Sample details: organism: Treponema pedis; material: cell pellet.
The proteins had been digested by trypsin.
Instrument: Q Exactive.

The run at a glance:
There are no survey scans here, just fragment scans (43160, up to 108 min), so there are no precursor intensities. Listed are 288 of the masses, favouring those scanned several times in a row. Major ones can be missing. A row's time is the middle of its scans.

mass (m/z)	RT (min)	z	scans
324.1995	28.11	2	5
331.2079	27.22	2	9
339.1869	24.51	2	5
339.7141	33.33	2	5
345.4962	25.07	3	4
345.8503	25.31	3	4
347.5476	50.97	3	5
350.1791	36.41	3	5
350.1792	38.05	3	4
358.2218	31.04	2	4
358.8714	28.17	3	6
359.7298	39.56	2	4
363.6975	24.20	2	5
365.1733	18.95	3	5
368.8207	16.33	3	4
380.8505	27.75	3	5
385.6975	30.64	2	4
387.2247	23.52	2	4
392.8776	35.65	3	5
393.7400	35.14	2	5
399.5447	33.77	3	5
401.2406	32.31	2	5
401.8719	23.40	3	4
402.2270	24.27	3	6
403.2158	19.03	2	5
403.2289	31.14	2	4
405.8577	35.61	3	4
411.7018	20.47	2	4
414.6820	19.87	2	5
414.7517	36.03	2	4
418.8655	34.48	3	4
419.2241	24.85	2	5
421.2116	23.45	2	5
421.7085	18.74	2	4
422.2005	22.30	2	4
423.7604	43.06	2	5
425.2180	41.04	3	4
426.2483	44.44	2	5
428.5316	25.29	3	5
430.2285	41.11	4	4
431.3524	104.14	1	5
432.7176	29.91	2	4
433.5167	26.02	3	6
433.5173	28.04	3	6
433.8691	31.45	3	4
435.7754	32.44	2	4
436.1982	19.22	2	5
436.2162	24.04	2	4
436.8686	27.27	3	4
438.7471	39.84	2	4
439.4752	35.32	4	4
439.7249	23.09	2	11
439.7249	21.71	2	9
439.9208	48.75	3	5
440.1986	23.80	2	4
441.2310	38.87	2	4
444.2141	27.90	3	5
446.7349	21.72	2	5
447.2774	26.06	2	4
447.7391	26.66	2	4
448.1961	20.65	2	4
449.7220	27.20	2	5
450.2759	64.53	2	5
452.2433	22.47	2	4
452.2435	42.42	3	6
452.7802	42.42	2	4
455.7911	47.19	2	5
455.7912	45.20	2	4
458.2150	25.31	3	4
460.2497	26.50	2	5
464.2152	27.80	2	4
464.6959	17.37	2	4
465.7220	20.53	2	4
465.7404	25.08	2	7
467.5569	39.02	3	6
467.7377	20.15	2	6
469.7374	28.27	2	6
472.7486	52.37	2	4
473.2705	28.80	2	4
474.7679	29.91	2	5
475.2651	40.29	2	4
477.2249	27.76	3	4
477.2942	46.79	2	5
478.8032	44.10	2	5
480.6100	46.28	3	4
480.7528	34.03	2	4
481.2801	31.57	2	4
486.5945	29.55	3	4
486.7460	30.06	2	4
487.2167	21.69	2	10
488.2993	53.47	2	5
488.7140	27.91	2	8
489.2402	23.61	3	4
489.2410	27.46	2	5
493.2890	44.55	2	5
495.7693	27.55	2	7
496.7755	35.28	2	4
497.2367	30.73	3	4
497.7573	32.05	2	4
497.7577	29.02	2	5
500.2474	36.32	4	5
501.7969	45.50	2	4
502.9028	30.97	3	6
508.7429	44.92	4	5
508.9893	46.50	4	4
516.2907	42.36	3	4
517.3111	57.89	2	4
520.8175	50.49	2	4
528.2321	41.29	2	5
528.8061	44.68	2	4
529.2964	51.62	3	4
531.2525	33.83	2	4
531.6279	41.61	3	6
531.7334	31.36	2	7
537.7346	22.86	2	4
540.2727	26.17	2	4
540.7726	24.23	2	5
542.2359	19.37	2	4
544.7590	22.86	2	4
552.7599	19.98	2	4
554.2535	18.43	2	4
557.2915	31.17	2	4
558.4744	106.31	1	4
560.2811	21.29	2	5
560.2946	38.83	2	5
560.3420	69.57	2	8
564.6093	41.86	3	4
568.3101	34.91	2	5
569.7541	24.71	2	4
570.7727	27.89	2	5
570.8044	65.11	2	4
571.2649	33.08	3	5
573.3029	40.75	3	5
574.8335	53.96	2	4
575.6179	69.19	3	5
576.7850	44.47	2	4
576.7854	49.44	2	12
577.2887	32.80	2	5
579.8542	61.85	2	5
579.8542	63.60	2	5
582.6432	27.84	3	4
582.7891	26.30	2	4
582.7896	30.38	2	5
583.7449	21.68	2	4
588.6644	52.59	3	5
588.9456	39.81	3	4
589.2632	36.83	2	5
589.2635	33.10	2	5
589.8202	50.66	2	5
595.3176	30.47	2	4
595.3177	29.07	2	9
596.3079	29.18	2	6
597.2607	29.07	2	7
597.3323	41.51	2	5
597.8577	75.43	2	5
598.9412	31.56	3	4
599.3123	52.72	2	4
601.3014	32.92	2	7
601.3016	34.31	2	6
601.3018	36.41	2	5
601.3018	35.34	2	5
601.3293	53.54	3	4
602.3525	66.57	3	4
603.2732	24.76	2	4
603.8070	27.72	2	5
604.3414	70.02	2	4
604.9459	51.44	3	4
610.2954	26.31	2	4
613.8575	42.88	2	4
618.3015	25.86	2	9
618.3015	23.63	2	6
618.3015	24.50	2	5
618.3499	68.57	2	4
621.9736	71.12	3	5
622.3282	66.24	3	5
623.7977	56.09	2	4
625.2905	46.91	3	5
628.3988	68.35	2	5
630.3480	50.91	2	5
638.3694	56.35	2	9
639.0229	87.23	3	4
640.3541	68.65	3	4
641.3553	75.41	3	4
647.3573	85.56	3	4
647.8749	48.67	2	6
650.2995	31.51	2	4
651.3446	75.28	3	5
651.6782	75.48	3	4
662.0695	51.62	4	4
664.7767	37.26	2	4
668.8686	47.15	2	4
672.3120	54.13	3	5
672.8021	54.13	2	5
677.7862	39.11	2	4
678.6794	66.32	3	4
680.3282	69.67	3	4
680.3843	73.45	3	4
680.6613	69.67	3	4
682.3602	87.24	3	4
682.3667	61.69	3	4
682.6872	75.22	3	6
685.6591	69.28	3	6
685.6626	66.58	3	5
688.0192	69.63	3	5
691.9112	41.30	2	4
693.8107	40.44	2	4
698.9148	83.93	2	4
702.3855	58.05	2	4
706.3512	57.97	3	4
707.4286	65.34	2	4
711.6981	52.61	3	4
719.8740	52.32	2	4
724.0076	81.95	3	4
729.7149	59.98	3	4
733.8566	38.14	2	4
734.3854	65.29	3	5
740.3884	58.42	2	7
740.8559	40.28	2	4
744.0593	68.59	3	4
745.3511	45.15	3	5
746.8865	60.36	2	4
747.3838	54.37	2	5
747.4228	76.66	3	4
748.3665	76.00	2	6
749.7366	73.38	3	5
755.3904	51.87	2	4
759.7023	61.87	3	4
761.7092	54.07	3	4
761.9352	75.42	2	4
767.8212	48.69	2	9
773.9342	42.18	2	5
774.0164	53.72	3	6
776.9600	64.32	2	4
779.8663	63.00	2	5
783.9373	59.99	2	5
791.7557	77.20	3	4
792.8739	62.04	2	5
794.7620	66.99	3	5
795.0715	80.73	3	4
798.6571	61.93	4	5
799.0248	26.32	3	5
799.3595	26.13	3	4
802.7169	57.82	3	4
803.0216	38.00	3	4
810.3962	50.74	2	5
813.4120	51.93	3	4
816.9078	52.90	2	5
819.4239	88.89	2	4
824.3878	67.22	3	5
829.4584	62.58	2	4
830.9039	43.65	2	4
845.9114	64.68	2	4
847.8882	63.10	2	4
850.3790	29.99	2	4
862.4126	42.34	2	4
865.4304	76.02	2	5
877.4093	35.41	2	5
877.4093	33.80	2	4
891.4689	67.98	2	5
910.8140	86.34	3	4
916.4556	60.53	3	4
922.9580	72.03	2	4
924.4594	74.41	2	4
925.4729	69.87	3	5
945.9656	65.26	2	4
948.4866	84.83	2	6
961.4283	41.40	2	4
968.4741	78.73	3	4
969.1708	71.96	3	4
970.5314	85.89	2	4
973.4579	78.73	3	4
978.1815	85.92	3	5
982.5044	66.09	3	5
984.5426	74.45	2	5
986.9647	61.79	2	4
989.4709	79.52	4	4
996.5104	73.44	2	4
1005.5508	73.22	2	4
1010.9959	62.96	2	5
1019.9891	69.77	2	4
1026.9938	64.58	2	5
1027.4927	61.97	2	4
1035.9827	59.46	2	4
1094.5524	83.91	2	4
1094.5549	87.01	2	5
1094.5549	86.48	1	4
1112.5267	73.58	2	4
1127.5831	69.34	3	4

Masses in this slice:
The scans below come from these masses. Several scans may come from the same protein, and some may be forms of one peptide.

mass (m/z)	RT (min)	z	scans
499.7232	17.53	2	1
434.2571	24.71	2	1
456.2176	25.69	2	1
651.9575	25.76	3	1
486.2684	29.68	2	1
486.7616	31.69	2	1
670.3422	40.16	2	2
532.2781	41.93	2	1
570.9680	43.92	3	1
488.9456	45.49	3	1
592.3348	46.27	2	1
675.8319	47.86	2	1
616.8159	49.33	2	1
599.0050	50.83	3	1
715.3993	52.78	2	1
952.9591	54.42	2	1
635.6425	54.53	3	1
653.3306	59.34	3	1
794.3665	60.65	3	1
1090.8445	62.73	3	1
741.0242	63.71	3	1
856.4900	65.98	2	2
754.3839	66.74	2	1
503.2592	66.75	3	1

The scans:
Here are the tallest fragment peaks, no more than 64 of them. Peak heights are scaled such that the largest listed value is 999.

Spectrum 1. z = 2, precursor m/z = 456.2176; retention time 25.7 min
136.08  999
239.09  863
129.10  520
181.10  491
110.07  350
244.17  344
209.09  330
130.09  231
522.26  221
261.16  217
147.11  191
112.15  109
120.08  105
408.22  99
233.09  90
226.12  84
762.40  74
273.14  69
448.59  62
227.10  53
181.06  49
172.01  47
What it could be:
* EPYNFNK [near certain]
Interpreted peaks: 147.11: y(1), 261.16: y(2), 408.22: y(3), 522.26: y(4), 227.10: b(2), 129.10: y(1)-H2O, 130.09: y(1)-NH3, 209.09: b(2)-H2O, 120.08: Imm-F, 136.08: Imm-Y

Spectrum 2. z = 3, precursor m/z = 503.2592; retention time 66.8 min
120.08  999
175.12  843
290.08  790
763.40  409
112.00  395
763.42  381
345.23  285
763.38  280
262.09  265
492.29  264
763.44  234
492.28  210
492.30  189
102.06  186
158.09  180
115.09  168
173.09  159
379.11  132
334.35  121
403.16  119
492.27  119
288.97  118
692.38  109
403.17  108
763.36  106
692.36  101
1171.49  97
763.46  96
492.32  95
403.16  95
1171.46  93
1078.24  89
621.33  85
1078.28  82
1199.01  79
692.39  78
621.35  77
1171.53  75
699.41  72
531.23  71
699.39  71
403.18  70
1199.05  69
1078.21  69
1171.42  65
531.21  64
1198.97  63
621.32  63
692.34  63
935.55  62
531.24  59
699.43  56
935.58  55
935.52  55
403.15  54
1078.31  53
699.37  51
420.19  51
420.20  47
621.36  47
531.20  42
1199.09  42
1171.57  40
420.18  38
What it could be:
* C[Carbamidomethyl]ELQTLAAEFGLR [near certain]
Interpreted peaks: 175.12: y(1), 345.23: y(3), 492.29: y(4), 621.33: y(5), 692.38: y(6), 763.42: y(7), 290.08: b(2), 403.16: b(3), 531.23: b(4), 158.09: y(1)-NH3, 262.09: a(2), 102.06: Imm-E, 120.08: Imm-F

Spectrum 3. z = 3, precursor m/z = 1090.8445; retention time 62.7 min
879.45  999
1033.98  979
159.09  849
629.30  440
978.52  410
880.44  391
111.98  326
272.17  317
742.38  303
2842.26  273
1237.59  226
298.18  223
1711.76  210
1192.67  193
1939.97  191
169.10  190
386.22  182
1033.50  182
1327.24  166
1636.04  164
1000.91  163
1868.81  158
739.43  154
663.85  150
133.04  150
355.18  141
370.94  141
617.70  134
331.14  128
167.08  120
What it could be:
* IPSLC[Carbamidomethyl]YNEDLPAWGSC[Carbamidomethyl]GLC[Carbamidomethyl]VVHLENNPR [very likely]
Interpreted peaks: 272.17: y(2), 386.22: y(3), 629.30: y(5), 742.38: y(6), 879.45: y(7), 978.52: y(8), 1033.50: y(18)(2+), 298.18: b(3), 2842.26: y(24)-H2O, 169.10: PA internal, 331.14: WGS internal, 355.18: PAW internal, 133.04: Imm-C(cam), 159.09: Imm-W

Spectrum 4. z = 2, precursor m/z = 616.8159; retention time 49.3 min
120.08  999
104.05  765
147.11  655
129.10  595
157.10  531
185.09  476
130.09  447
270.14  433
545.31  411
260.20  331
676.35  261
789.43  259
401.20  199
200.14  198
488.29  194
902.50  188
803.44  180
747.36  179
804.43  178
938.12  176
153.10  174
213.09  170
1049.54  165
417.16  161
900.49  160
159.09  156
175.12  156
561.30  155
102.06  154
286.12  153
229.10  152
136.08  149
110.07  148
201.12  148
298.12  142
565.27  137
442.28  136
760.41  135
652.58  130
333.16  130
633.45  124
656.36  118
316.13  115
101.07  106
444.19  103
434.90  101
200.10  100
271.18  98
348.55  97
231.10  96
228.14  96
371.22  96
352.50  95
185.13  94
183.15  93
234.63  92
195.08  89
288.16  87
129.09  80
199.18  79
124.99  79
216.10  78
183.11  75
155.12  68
What it could be:
* SPMQIMGPMIK [near certain]
Interpreted peaks: 147.11: y(1), 260.20: y(2), 488.29: y(4), 545.31: y(5), 676.35: y(6), 789.43: y(7), 185.09: b(2), 316.13: b(3), 444.19: b(4), 129.10: y(1)-H2O, 130.09: y(1)-NH3, 298.12: b(3)-H2O, 157.10: a(2), 286.12: MGP internal, 417.16: MGPM internal, 101.07: Imm-Q, 104.05: Imm-M

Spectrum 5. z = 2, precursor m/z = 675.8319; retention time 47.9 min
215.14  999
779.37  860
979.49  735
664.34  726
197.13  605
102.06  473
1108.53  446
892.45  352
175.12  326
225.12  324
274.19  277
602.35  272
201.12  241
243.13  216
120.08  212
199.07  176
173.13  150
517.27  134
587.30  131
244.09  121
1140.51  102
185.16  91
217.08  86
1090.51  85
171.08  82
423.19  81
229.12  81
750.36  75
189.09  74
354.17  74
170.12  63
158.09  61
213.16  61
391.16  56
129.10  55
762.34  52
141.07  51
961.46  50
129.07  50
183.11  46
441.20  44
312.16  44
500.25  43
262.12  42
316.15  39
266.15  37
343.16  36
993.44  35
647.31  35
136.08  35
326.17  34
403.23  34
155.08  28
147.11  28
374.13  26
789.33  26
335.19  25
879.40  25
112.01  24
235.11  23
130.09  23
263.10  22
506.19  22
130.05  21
What it could be:
* ELESLDFNEVR [near certain]
Interpreted peaks: 175.12: y(1), 274.19: y(2), 517.27: y(4), 664.34: y(5), 779.37: y(6), 892.45: y(7), 979.49: y(8), 1108.53: y(9), 243.13: b(2), 158.09: y(1)-NH3, 500.25: y(4)-NH3, 647.31: y(5)-NH3, 762.34: y(6)-NH3, 1090.51: y(9)-H2O, 225.12: b(2)-H2O, 354.17: b(3)-H2O, 441.20: b(4)-H2O, 102.06: a(1), 215.14: a(2), 173.13: SL-CO internal, 183.11: SL-H2O internal, 189.09: ES-CO internal, 199.07: ES-H2O internal, 201.12: SL internal, 217.08: ES internal, 229.12: LD internal, 235.11: DF-CO internal, 244.09: NE internal, 262.12: FN internal, 263.10: DF internal, 316.15: SLD internal, 343.16: NEV internal, 391.16: FNE internal, 506.19: DFNE internal, 120.08: Imm-F

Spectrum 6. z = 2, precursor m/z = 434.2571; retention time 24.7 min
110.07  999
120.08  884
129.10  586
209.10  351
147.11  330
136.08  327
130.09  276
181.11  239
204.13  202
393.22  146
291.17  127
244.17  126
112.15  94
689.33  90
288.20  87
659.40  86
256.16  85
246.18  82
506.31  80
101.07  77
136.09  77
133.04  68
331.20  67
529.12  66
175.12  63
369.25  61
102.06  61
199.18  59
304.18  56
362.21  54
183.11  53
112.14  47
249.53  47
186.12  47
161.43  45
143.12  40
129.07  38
What it could be:
* HALALASGK [near certain]
Interpreted peaks: 147.11: y(1), 204.13: y(2), 291.17: y(3), 362.21: y(4), 659.40: y(7), 209.10: b(2), 393.22: b(4), 506.31: b(5), 129.10: y(1)-H2O, 130.09: y(1)-NH3, 186.12: y(2)-H2O, 304.18: b(3)-H2O, 181.11: a(2), 256.16: ALA internal, 369.25: ALAL internal, 110.07: Imm-H

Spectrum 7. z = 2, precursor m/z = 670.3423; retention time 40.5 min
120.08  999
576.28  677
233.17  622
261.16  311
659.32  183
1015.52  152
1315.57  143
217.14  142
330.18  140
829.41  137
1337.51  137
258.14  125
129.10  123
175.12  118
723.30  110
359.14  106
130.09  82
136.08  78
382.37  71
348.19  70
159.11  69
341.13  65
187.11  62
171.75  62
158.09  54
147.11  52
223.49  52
What it could be:
* IFSVAVM[Oxidation]PC[Carbamidomethyl]TAK [very likely]
Interpreted peaks: 147.11: y(1), 576.28: y(5), 261.16: b(2), 348.19: b(3), 129.10: y(1)-H2O, 130.09: y(1)-NH3, 659.32: y(6)-CH4SO, 1015.52: y(10)-CH4SO, 330.18: b(3)-H2O, 233.17: a(2), 159.11: SV-CO internal, 187.11: SV internal, 258.14: SVA internal, 341.13: PC[Carbamidomethyl]T-H2O internal, 359.14: PC[Carbamidomethyl]T internal, 120.08: Imm-F

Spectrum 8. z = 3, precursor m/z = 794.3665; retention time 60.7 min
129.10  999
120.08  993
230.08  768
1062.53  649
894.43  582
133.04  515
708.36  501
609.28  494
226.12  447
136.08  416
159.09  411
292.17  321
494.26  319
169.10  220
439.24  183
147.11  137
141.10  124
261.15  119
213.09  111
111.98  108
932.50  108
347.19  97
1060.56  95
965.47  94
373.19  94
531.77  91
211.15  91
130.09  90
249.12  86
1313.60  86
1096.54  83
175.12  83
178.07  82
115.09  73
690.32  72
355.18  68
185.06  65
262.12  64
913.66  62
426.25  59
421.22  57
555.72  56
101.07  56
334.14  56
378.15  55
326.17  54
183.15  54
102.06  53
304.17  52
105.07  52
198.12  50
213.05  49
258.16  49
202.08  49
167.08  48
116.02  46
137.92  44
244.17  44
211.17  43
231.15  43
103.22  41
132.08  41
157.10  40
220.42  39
What it could be:
* YKFPQFTSC[Carbamidomethyl]C[Carbamidomethyl]PAWVDFAEK [near certain]
Interpreted peaks: 147.11: y(1), 347.19: y(3), 494.26: y(4), 609.28: y(5), 708.36: y(6), 894.43: y(7), 965.47: y(8), 1062.53: y(9), 531.77: y(9)(2+), 292.17: b(2), 439.24: b(3), 129.10: y(1)-H2O, 130.09: y(1)-NH3, 421.22: b(3)-H2O, 141.10: PA-CO internal, 169.10: PA internal, 198.12: PQ-CO internal, 226.12: PQ internal, 249.12: FT internal, 334.14: DFA internal, 355.18: PAW internal, 373.19: FPQ internal, 101.07: Imm-Q, 102.06: Imm-E, 120.08: Imm-F, 133.04: Imm-C(cam), 136.08: Imm-Y, 159.09: Imm-W

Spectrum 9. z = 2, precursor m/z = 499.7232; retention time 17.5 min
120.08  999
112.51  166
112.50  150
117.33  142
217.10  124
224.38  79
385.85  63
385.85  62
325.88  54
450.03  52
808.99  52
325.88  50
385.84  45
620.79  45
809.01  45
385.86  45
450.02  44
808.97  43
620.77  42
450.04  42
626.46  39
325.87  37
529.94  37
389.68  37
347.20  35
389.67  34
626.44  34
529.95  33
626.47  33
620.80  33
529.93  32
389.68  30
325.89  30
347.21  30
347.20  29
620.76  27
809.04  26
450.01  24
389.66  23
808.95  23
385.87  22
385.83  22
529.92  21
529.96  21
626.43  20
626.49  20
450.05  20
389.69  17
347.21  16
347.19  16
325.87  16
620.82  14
What it could be: unassigned

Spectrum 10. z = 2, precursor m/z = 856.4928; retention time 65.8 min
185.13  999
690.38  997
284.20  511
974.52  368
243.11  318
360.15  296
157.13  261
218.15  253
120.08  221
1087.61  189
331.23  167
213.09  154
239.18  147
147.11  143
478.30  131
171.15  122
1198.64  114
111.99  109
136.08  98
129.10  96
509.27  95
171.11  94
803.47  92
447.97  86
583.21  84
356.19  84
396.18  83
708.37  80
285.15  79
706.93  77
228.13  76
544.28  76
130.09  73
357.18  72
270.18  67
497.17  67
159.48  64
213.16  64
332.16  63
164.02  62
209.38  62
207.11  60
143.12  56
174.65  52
What it could be:
* IAVVNQLGNLPDFLAK [near certain]
Interpreted peaks: 147.11: y(1), 218.15: y(2), 331.23: y(3), 478.30: y(4), 690.38: y(6), 803.47: y(7), 974.52: y(9), 1087.61: y(10), 185.13: b(2), 284.20: b(3), 129.10: y(1)-H2O, 130.09: y(1)-NH3, 1198.64: y(11)-NH3, 157.13: a(2), 143.12: AV-CO internal, 171.11: AV internal, 213.09: PD internal, 228.13: NL internal, 243.11: NQ internal, 270.18: AVV internal, 285.15: LGN internal, 356.19: NQL internal, 360.15: PDF internal, 120.08: Imm-F

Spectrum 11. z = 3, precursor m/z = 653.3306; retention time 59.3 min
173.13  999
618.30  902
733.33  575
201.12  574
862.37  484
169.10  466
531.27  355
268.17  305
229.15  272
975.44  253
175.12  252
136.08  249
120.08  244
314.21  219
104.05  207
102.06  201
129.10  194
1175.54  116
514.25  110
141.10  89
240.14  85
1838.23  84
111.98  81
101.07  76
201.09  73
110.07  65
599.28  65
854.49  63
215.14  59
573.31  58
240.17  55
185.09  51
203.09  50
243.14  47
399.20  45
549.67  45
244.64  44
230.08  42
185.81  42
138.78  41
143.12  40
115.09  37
What it could be:
* TVIAPAVMAELEDSPC[Carbamidomethyl]VR [near certain]
Interpreted peaks: 175.12: y(1), 531.27: y(4), 618.30: y(5), 733.33: y(6), 862.37: y(7), 1175.54: y(10), 201.12: b(2), 314.21: b(3), 854.49: b(9), 514.25: y(4)-NH3, 173.13: a(2), 141.10: AP-CO internal, 169.10: AP internal, 201.09: AE internal, 203.09: MA internal, 215.14: EL-CO internal, 240.14: APA internal, 243.14: EL internal, 268.17: PAV internal, 599.28: PAVMAE internal, 102.06: Imm-E, 104.05: Imm-M

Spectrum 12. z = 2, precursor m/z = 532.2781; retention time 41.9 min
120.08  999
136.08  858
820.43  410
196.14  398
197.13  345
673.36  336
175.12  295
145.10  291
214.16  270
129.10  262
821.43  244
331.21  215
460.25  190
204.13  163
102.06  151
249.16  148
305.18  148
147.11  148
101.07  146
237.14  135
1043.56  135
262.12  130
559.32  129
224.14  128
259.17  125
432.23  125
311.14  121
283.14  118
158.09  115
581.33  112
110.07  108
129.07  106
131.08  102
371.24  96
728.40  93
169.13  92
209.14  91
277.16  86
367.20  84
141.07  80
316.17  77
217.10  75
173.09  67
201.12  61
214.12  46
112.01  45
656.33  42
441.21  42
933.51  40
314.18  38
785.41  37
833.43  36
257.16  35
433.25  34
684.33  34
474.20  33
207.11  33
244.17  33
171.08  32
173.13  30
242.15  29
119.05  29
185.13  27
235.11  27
What it could be:
* TAYFYITGK [near certain]
Interpreted peaks: 147.11: y(1), 204.13: y(2), 305.18: y(3), 581.33: y(5), 728.40: y(6), 173.09: b(2), 129.10: y(1)-H2O, 201.12: y(4)-NH3(2+), 145.10: a(2), 474.20: YFY internal, 120.08: Imm-F, 136.08: Imm-Y

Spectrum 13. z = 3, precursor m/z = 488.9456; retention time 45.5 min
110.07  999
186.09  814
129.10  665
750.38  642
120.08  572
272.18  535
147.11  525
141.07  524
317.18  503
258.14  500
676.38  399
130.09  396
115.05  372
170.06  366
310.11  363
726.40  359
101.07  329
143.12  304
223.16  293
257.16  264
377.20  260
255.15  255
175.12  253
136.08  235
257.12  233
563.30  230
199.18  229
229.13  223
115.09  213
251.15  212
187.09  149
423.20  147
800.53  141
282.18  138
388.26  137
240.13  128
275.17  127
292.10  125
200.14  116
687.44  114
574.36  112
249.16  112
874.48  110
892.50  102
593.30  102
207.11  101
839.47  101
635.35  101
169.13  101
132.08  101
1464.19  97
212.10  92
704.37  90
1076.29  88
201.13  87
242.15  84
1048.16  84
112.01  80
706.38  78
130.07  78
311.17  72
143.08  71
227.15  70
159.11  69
What it could be:
* GGAAVGDHLISVLQK [near certain]
Interpreted peaks: 147.11: y(1), 275.17: y(2), 388.26: y(3), 574.36: y(5), 687.44: y(6), 800.53: y(7), 115.05: b(2), 186.09: b(3), 257.12: b(4), 129.10: y(1)-H2O, 130.09: y(1)-NH3, 257.16: y(2)-H2O, 258.14: y(2)-NH3, 229.13: a(4), 242.15: AAV internal, 310.11: GDH internal, 423.20: GDHL internal, 101.07: Imm-Q, 110.07: Imm-H

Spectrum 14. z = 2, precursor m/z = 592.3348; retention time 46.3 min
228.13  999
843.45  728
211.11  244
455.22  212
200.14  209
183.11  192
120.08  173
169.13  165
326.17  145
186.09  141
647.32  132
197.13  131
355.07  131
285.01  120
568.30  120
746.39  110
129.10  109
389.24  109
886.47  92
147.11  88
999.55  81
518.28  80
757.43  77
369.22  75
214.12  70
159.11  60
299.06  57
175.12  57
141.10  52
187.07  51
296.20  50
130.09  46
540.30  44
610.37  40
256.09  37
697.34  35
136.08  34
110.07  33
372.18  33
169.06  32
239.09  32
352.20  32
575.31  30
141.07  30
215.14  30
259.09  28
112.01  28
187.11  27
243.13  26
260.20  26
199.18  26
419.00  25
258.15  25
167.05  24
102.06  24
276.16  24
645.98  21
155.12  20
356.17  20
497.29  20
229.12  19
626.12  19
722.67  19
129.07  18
What it could be:
* LNIPVEELEK [near certain]
Interpreted peaks: 147.11: y(1), 276.16: y(2), 389.24: y(3), 518.28: y(4), 647.32: y(5), 746.39: y(6), 843.45: y(7), 228.13: b(2), 129.10: y(1)-H2O, 130.09: y(1)-NH3, 258.15: y(2)-H2O, 211.11: b(2)-NH3, 200.14: a(2), 169.13: PV-CO internal, 197.13: PV internal, 215.14: EL-CO internal, 229.12: VE internal, 243.13: EL internal, 259.09: EE internal, 326.17: PVE internal, 372.18: EEL internal, 455.22: PVEE internal, 568.30: PVEEL internal, 697.34: PVEELE internal, 102.06: Imm-E

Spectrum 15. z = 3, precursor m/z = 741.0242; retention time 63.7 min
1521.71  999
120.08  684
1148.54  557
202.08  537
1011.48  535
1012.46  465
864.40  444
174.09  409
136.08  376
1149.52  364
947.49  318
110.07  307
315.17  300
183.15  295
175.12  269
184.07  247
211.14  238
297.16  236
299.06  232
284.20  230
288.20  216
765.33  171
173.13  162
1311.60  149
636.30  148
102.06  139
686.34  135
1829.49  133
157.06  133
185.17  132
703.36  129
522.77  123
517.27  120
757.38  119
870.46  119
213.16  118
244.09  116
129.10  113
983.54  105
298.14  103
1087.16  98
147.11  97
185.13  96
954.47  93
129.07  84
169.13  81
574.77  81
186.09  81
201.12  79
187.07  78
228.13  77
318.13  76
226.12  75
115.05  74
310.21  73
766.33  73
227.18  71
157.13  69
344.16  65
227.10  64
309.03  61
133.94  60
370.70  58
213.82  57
What it could be:
* NSIAAGGEPLYHFVEVMAC[Carbamidomethyl]R [near certain]
Interpreted peaks: 175.12: y(1), 636.30: y(5), 765.33: y(6), 864.40: y(7), 1011.48: y(8), 1148.54: y(9), 574.77: y(9)(2+), 1311.60: y(10), 1521.71: y(12), 202.08: b(2), 315.17: b(3), 318.13: y(2)-NH3, 184.07: b(2)-H2O, 297.16: b(3)-H2O, 298.14: b(3)-NH3, 174.09: a(2), 115.05: GG internal, 129.07: AG internal, 157.13: IA-CO internal, 173.13: SI-CO internal, 183.15: PL-CO internal, 185.13: IA internal, 186.09: AGG internal, 187.07: GE internal, 201.12: SI internal, 211.14: PL internal, 227.10: EP internal, 244.09: GGE internal, 102.06: Imm-E, 110.07: Imm-H, 120.08: Imm-F, 136.08: Imm-Y

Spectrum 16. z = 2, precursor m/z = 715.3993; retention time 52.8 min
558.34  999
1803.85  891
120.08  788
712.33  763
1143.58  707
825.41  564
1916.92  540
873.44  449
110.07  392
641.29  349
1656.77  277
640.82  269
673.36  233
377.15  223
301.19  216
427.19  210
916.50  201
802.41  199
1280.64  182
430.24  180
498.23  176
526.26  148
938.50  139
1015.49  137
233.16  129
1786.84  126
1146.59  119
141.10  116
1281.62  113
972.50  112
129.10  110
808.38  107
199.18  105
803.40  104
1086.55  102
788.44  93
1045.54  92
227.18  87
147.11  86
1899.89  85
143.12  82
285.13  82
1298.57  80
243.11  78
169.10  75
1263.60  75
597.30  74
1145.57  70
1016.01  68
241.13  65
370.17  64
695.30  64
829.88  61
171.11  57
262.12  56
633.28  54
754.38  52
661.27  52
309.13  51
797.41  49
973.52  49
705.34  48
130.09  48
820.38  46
What it could be:
* GLLTEGAGLSELAAK [very likely]
Interpreted peaks: 147.11: y(1), 788.44: y(8), 430.24: y(9)(2+), 916.50: y(10), 1045.54: y(11), 1146.59: y(12), 171.11: b(2), 129.10: y(1)-H2O, 130.09: y(1)-NH3, 143.12: a(2)
Looks chimeric with: APSNQVDILLFNDFHGNVAEDTRPGK (4+), giving 169.10: b(2), 370.17: b(4), 498.23: b(5), 597.30: b(6), 712.33: b(7), 972.50: y(9), 1086.55: y(10), 1143.58: y(11), 1656.77: y(15), 1916.92: y(17)

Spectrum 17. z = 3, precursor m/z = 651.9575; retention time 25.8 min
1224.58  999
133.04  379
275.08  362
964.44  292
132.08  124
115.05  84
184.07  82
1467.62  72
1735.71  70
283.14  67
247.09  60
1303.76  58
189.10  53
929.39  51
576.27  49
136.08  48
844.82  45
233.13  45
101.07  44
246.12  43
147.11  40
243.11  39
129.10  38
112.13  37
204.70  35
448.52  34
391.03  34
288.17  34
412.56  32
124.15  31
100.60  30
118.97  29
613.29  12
What it could be:
* GGC[Carbamidomethyl]VGGGGQPYGC[Carbamidomethyl]TDEVRK [very likely]
Interpreted peaks: 147.11: y(1), 964.44: y(8), 1224.58: y(10), 115.05: b(2), 275.08: b(3), 129.10: y(1)-H2O, 247.09: a(3), 243.11: GGQ internal, 283.14: GQP internal, 101.07: Imm-Q, 133.04: Imm-C(cam), 136.08: Imm-Y

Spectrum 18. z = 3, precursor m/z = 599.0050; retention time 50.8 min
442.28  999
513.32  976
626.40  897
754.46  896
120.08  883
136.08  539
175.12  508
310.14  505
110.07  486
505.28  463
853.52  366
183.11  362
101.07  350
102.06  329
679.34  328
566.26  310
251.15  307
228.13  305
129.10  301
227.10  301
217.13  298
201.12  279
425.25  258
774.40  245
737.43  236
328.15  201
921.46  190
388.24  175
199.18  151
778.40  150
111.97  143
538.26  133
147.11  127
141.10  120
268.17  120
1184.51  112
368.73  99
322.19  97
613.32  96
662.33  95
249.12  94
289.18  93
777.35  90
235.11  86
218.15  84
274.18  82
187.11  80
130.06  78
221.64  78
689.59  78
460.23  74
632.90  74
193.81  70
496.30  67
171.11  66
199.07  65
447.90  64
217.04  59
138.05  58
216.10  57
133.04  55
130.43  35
What it could be:
* LSEPETVSVVQIAPAVR [near certain]
Interpreted peaks: 175.12: y(1), 274.18: y(2), 442.28: y(4), 221.64: y(4)(2+), 513.32: y(5), 626.40: y(6), 754.46: y(7), 853.52: y(8), 201.12: b(2), 425.25: y(4)-NH3, 496.30: y(5)-NH3, 737.43: y(7)-NH3, 183.11: b(2)-H2O, 268.17: PAV internal, 310.14: PET-H2O internal, 328.15: PET internal, 613.32: PETVSV internal, 101.07: Imm-Q, 102.06: Imm-E

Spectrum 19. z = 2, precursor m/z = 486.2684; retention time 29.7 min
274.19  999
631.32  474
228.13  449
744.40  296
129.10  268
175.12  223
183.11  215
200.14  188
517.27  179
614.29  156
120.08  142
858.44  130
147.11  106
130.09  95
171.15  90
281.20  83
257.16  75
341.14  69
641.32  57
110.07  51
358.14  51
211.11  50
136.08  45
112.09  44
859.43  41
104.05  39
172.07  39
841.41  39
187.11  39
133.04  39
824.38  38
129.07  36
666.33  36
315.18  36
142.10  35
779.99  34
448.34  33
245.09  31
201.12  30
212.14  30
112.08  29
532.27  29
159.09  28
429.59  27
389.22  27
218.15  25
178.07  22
What it could be:
* ININGADVR [near certain]
Interpreted peaks: 175.12: y(1), 274.19: y(2), 389.22: y(3), 517.27: y(5), 631.32: y(6), 744.40: y(7), 858.44: y(8), 228.13: b(2), 257.16: y(2)-NH3, 614.29: y(6)-NH3, 841.41: y(8)-NH3, 211.11: b(2)-NH3, 200.14: a(2), 129.07: GA internal, 172.07: NG internal, 358.14: NGAD internal, 112.09: Imm-R-NH3

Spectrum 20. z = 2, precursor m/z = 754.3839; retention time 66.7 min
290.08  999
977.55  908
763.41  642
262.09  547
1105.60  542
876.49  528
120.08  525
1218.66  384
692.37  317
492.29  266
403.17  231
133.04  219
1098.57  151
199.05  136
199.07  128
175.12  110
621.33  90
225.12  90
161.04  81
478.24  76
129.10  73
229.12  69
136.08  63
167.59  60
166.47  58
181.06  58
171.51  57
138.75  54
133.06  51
Same neutral mass as scan 2, at another charge and at about the same time. Shared peaks include scan 2's b(2), b(3), y(1), y(4), y(5), y(6) and y(7).
What it could be:
* C[Carbamidomethyl]ELQTLAAEFGLR [near certain]
Interpreted peaks: 175.12: y(1), 492.29: y(4), 621.33: y(5), 692.37: y(6), 763.41: y(7), 876.49: y(8), 977.55: y(9), 1105.60: y(10), 1218.66: y(11), 290.08: b(2), 403.17: b(3), 133.04: a(1), 262.09: a(2), 120.08: Imm-F

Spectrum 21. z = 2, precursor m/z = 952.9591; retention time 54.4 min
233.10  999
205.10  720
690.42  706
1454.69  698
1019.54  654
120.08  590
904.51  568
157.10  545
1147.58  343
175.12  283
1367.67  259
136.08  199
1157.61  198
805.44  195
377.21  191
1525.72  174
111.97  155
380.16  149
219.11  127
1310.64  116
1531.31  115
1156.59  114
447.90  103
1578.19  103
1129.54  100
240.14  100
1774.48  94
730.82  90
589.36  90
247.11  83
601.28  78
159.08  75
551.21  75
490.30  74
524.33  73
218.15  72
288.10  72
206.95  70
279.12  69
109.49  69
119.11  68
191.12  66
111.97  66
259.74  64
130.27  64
What it could be:
* TMFASGYQDVDTVITTR [near certain]
Interpreted peaks: 175.12: y(1), 377.21: y(3), 490.30: y(4), 589.36: y(5), 690.42: y(6), 805.44: y(7), 904.51: y(8), 1019.54: y(9), 1147.58: y(10), 1310.64: y(11), 1367.67: y(12), 1454.69: y(13), 1525.72: y(14), 233.10: b(2), 380.16: b(3), 205.10: a(2), 159.08: AS internal, 191.12: FA-CO internal, 219.11: FA internal, 279.12: MF internal, 120.08: Imm-F, 136.08: Imm-Y

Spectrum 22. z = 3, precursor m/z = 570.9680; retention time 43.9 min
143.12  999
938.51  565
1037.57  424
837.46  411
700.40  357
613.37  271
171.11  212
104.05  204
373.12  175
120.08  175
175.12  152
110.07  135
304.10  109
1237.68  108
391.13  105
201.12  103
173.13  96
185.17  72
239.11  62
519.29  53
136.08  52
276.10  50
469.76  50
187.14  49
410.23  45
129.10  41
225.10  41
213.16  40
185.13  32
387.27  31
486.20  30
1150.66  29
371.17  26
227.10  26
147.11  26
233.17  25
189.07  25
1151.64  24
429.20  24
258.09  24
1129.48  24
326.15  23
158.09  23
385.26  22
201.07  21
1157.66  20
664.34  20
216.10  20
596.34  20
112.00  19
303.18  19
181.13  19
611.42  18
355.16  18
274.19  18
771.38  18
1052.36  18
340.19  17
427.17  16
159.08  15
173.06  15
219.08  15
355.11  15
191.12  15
What it could be:
* AVDGMSIVTHSPEIVR [near certain]
Interpreted peaks: 175.12: y(1), 274.19: y(2), 387.27: y(3), 613.37: y(5), 700.40: y(6), 837.46: y(7), 938.51: y(8), 469.76: y(8)(2+), 1037.57: y(9), 519.29: y(9)(2+), 1150.66: y(10), 1237.68: y(11), 171.11: b(2), 158.09: y(1)-NH3, 596.34: y(5)-NH3, 410.23: y(7)-H2O(2+), 143.12: a(2), 173.06: DG internal, 173.13: SI-CO internal, 185.17: IV-CO internal, 189.07: GM internal, 201.07: MS-H2O internal, 201.12: SI internal, 213.16: IV internal, 219.08: MS internal, 225.10: HS internal, 227.10: PE internal, 239.11: TH internal, 258.09: GMS-H2O internal, 276.10: GMS internal, 304.10: DGM internal, 326.15: THS internal, 340.19: PEI internal, 391.13: DGMS internal, 104.05: Imm-M, 110.07: Imm-H

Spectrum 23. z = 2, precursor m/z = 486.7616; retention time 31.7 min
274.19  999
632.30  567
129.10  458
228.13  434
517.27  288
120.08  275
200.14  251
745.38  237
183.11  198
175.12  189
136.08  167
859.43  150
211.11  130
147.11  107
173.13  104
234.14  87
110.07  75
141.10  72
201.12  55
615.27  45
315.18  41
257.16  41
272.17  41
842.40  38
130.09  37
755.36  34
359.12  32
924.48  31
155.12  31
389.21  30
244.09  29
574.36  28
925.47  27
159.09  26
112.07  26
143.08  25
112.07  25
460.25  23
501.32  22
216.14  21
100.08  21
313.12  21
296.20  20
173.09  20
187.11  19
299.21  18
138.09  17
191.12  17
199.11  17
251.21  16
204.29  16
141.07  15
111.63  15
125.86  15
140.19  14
Relative to scan 19, the neutral mass is about 0.99 Da heavier. Recurring here: scan 19's b(2), y(1), y(2), y(3) and y(5). Shifted by that mass: scan 19's y(6) to 632.30, y(7) to 745.38, y(8) to 859.43.
What it could be:
* ININ[Deamidated]GADVR [near certain]
Interpreted peaks: 175.12: y(1), 274.19: y(2), 389.21: y(3), 460.25: y(4), 517.27: y(5), 632.30: y(6), 745.38: y(7), 859.43: y(8), 228.13: b(2), 257.16: y(2)-NH3, 615.27: y(6)-NH3, 842.40: y(8)-NH3, 211.11: b(2)-NH3, 200.14: a(2), 244.09: N[Deamidated]GA internal, 359.12: N[Deamidated]GAD internal

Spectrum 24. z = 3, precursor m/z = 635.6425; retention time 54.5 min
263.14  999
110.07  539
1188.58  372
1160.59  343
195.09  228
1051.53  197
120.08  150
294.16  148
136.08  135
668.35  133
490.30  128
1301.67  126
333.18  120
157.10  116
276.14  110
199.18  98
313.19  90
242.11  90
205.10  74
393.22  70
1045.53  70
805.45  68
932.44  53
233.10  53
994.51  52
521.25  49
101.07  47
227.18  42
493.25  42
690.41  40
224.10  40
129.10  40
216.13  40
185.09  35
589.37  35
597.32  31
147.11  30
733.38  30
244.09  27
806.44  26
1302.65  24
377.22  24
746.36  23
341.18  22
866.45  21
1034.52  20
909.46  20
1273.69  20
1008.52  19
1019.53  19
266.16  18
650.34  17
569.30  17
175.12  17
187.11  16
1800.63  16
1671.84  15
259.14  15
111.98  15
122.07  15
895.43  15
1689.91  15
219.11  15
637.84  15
Same neutral mass as scan 21, at another charge and at about the same time. The peaks in common include that scan's b(2), y(1), y(3), y(4), y(5), y(6), y(7) and y(9).
What it could be:
* TMFASGYQDVDTVITTR [very likely]
Interpreted peaks: 175.12: y(1), 377.22: y(3), 490.30: y(4), 589.37: y(5), 690.41: y(6), 805.45: y(7), 1019.53: y(9), 233.10: b(2), 259.14: y(2)-NH3, 205.10: a(2), 101.07: Imm-Q, 120.08: Imm-F, 136.08: Imm-Y

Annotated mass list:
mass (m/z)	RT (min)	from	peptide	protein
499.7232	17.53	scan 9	unknown	-
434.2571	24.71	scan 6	HALALASGK	Urocanate reductase (S6A4S0)
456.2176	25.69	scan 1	EPYNFNK	Hydrogenase, Fe-only (S5ZTE2)
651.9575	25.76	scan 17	GGC[Carbamidomethyl]VGGGGQPYGC[Carbamidomethyl]TDEVRK	Hydrogenase, Fe-only (S5ZTE2)
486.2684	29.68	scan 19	ININGADVR	Hydrogenase, Fe-only (S5ZTE2)
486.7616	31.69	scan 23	ININ[Deamidated]GADVR	Hydrogenase, Fe-only (S5ZTE2)
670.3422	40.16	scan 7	IFSVAVM[Oxidation]PC[Carbamidomethyl]TAK	Hydrogenase, Fe-only (S5ZTE2)
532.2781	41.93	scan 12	TAYFYITGK	Hydrogenase, Fe-only (S5ZTE2)
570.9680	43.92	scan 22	AVDGMSIVTHSPEIVR	Hydrogenase, Fe-only (S5ZTE2)
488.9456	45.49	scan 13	GGAAVGDHLISVLQK	Urocanate reductase (S6A4S0)
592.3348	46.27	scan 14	LNIPVEELEK	Urocanate reductase (S6A4S0)
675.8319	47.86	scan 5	ELESLDFNEVR	Hydrogenase, Fe-only (S5ZTE2)
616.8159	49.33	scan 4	SPMQIMGPMIK	Hydrogenase, Fe-only (S5ZTE2)
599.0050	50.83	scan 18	LSEPETVSVVQIAPAVR	Hydrogenase, Fe-only (S5ZTE2)
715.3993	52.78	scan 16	GLLTEGAGLSELAAK	Urocanate reductase (S6A4S0)
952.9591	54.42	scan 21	TMFASGYQDVDTVITTR	Hydrogenase, Fe-only (S5ZTE2)
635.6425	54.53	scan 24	TMFASGYQDVDTVITTR	Hydrogenase, Fe-only (S5ZTE2)
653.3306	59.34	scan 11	TVIAPAVMAELEDSPC[Carbamidomethyl]VR	Hydrogenase, Fe-only (S5ZTE2)
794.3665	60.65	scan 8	YKFPQFTSC[Carbamidomethyl]C[Carbamidomethyl]PAWVDFAEK	Hydrogenase, Fe-only (S5ZTE2)
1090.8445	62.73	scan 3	IPSLC[Carbamidomethyl]YNEDLPAWGSC[Carbamidomethyl]GLC[Carbamidomethyl]VVHLENNPR	Hydrogenase, Fe-only (S5ZTE2)
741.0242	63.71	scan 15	NSIAAGGEPLYHFVEVMAC[Carbamidomethyl]R	Hydrogenase, Fe-only (S5ZTE2)
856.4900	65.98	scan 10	IAVVNQLGNLPDFLAK	Hydrogenase, Fe-only (S5ZTE2)
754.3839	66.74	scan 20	C[Carbamidomethyl]ELQTLAAEFGLR	Hydrogenase, Fe-only (S5ZTE2)
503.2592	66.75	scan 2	C[Carbamidomethyl]ELQTLAAEFGLR	Hydrogenase, Fe-only (S5ZTE2)

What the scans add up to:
- Scans 1, 2, 3, 4, 5, 7, 8, 10, 11, 12, 15, 17, 18, 19, 20, 21, 22, 23 and 24: 16 peptides of Hydrogenase, Fe-only (TPE_0919, S5ZTE2, Treponema pedis). These scans cover residues 33-60, 69-84, 110-122, 177-194, 220-236, 294-312, 326-336, 350-361, 370-386, 434-453, 463-487, 490-528 and 580-586 of its 594 residues.
- Scans 6, 13, 14 and 16: 4 peptides of Urocanate reductase (TPE_2237, S6A4S0, Treponema pedis). These scans cover residues 113-121, 258-272 and 446-470 of its 580 residues.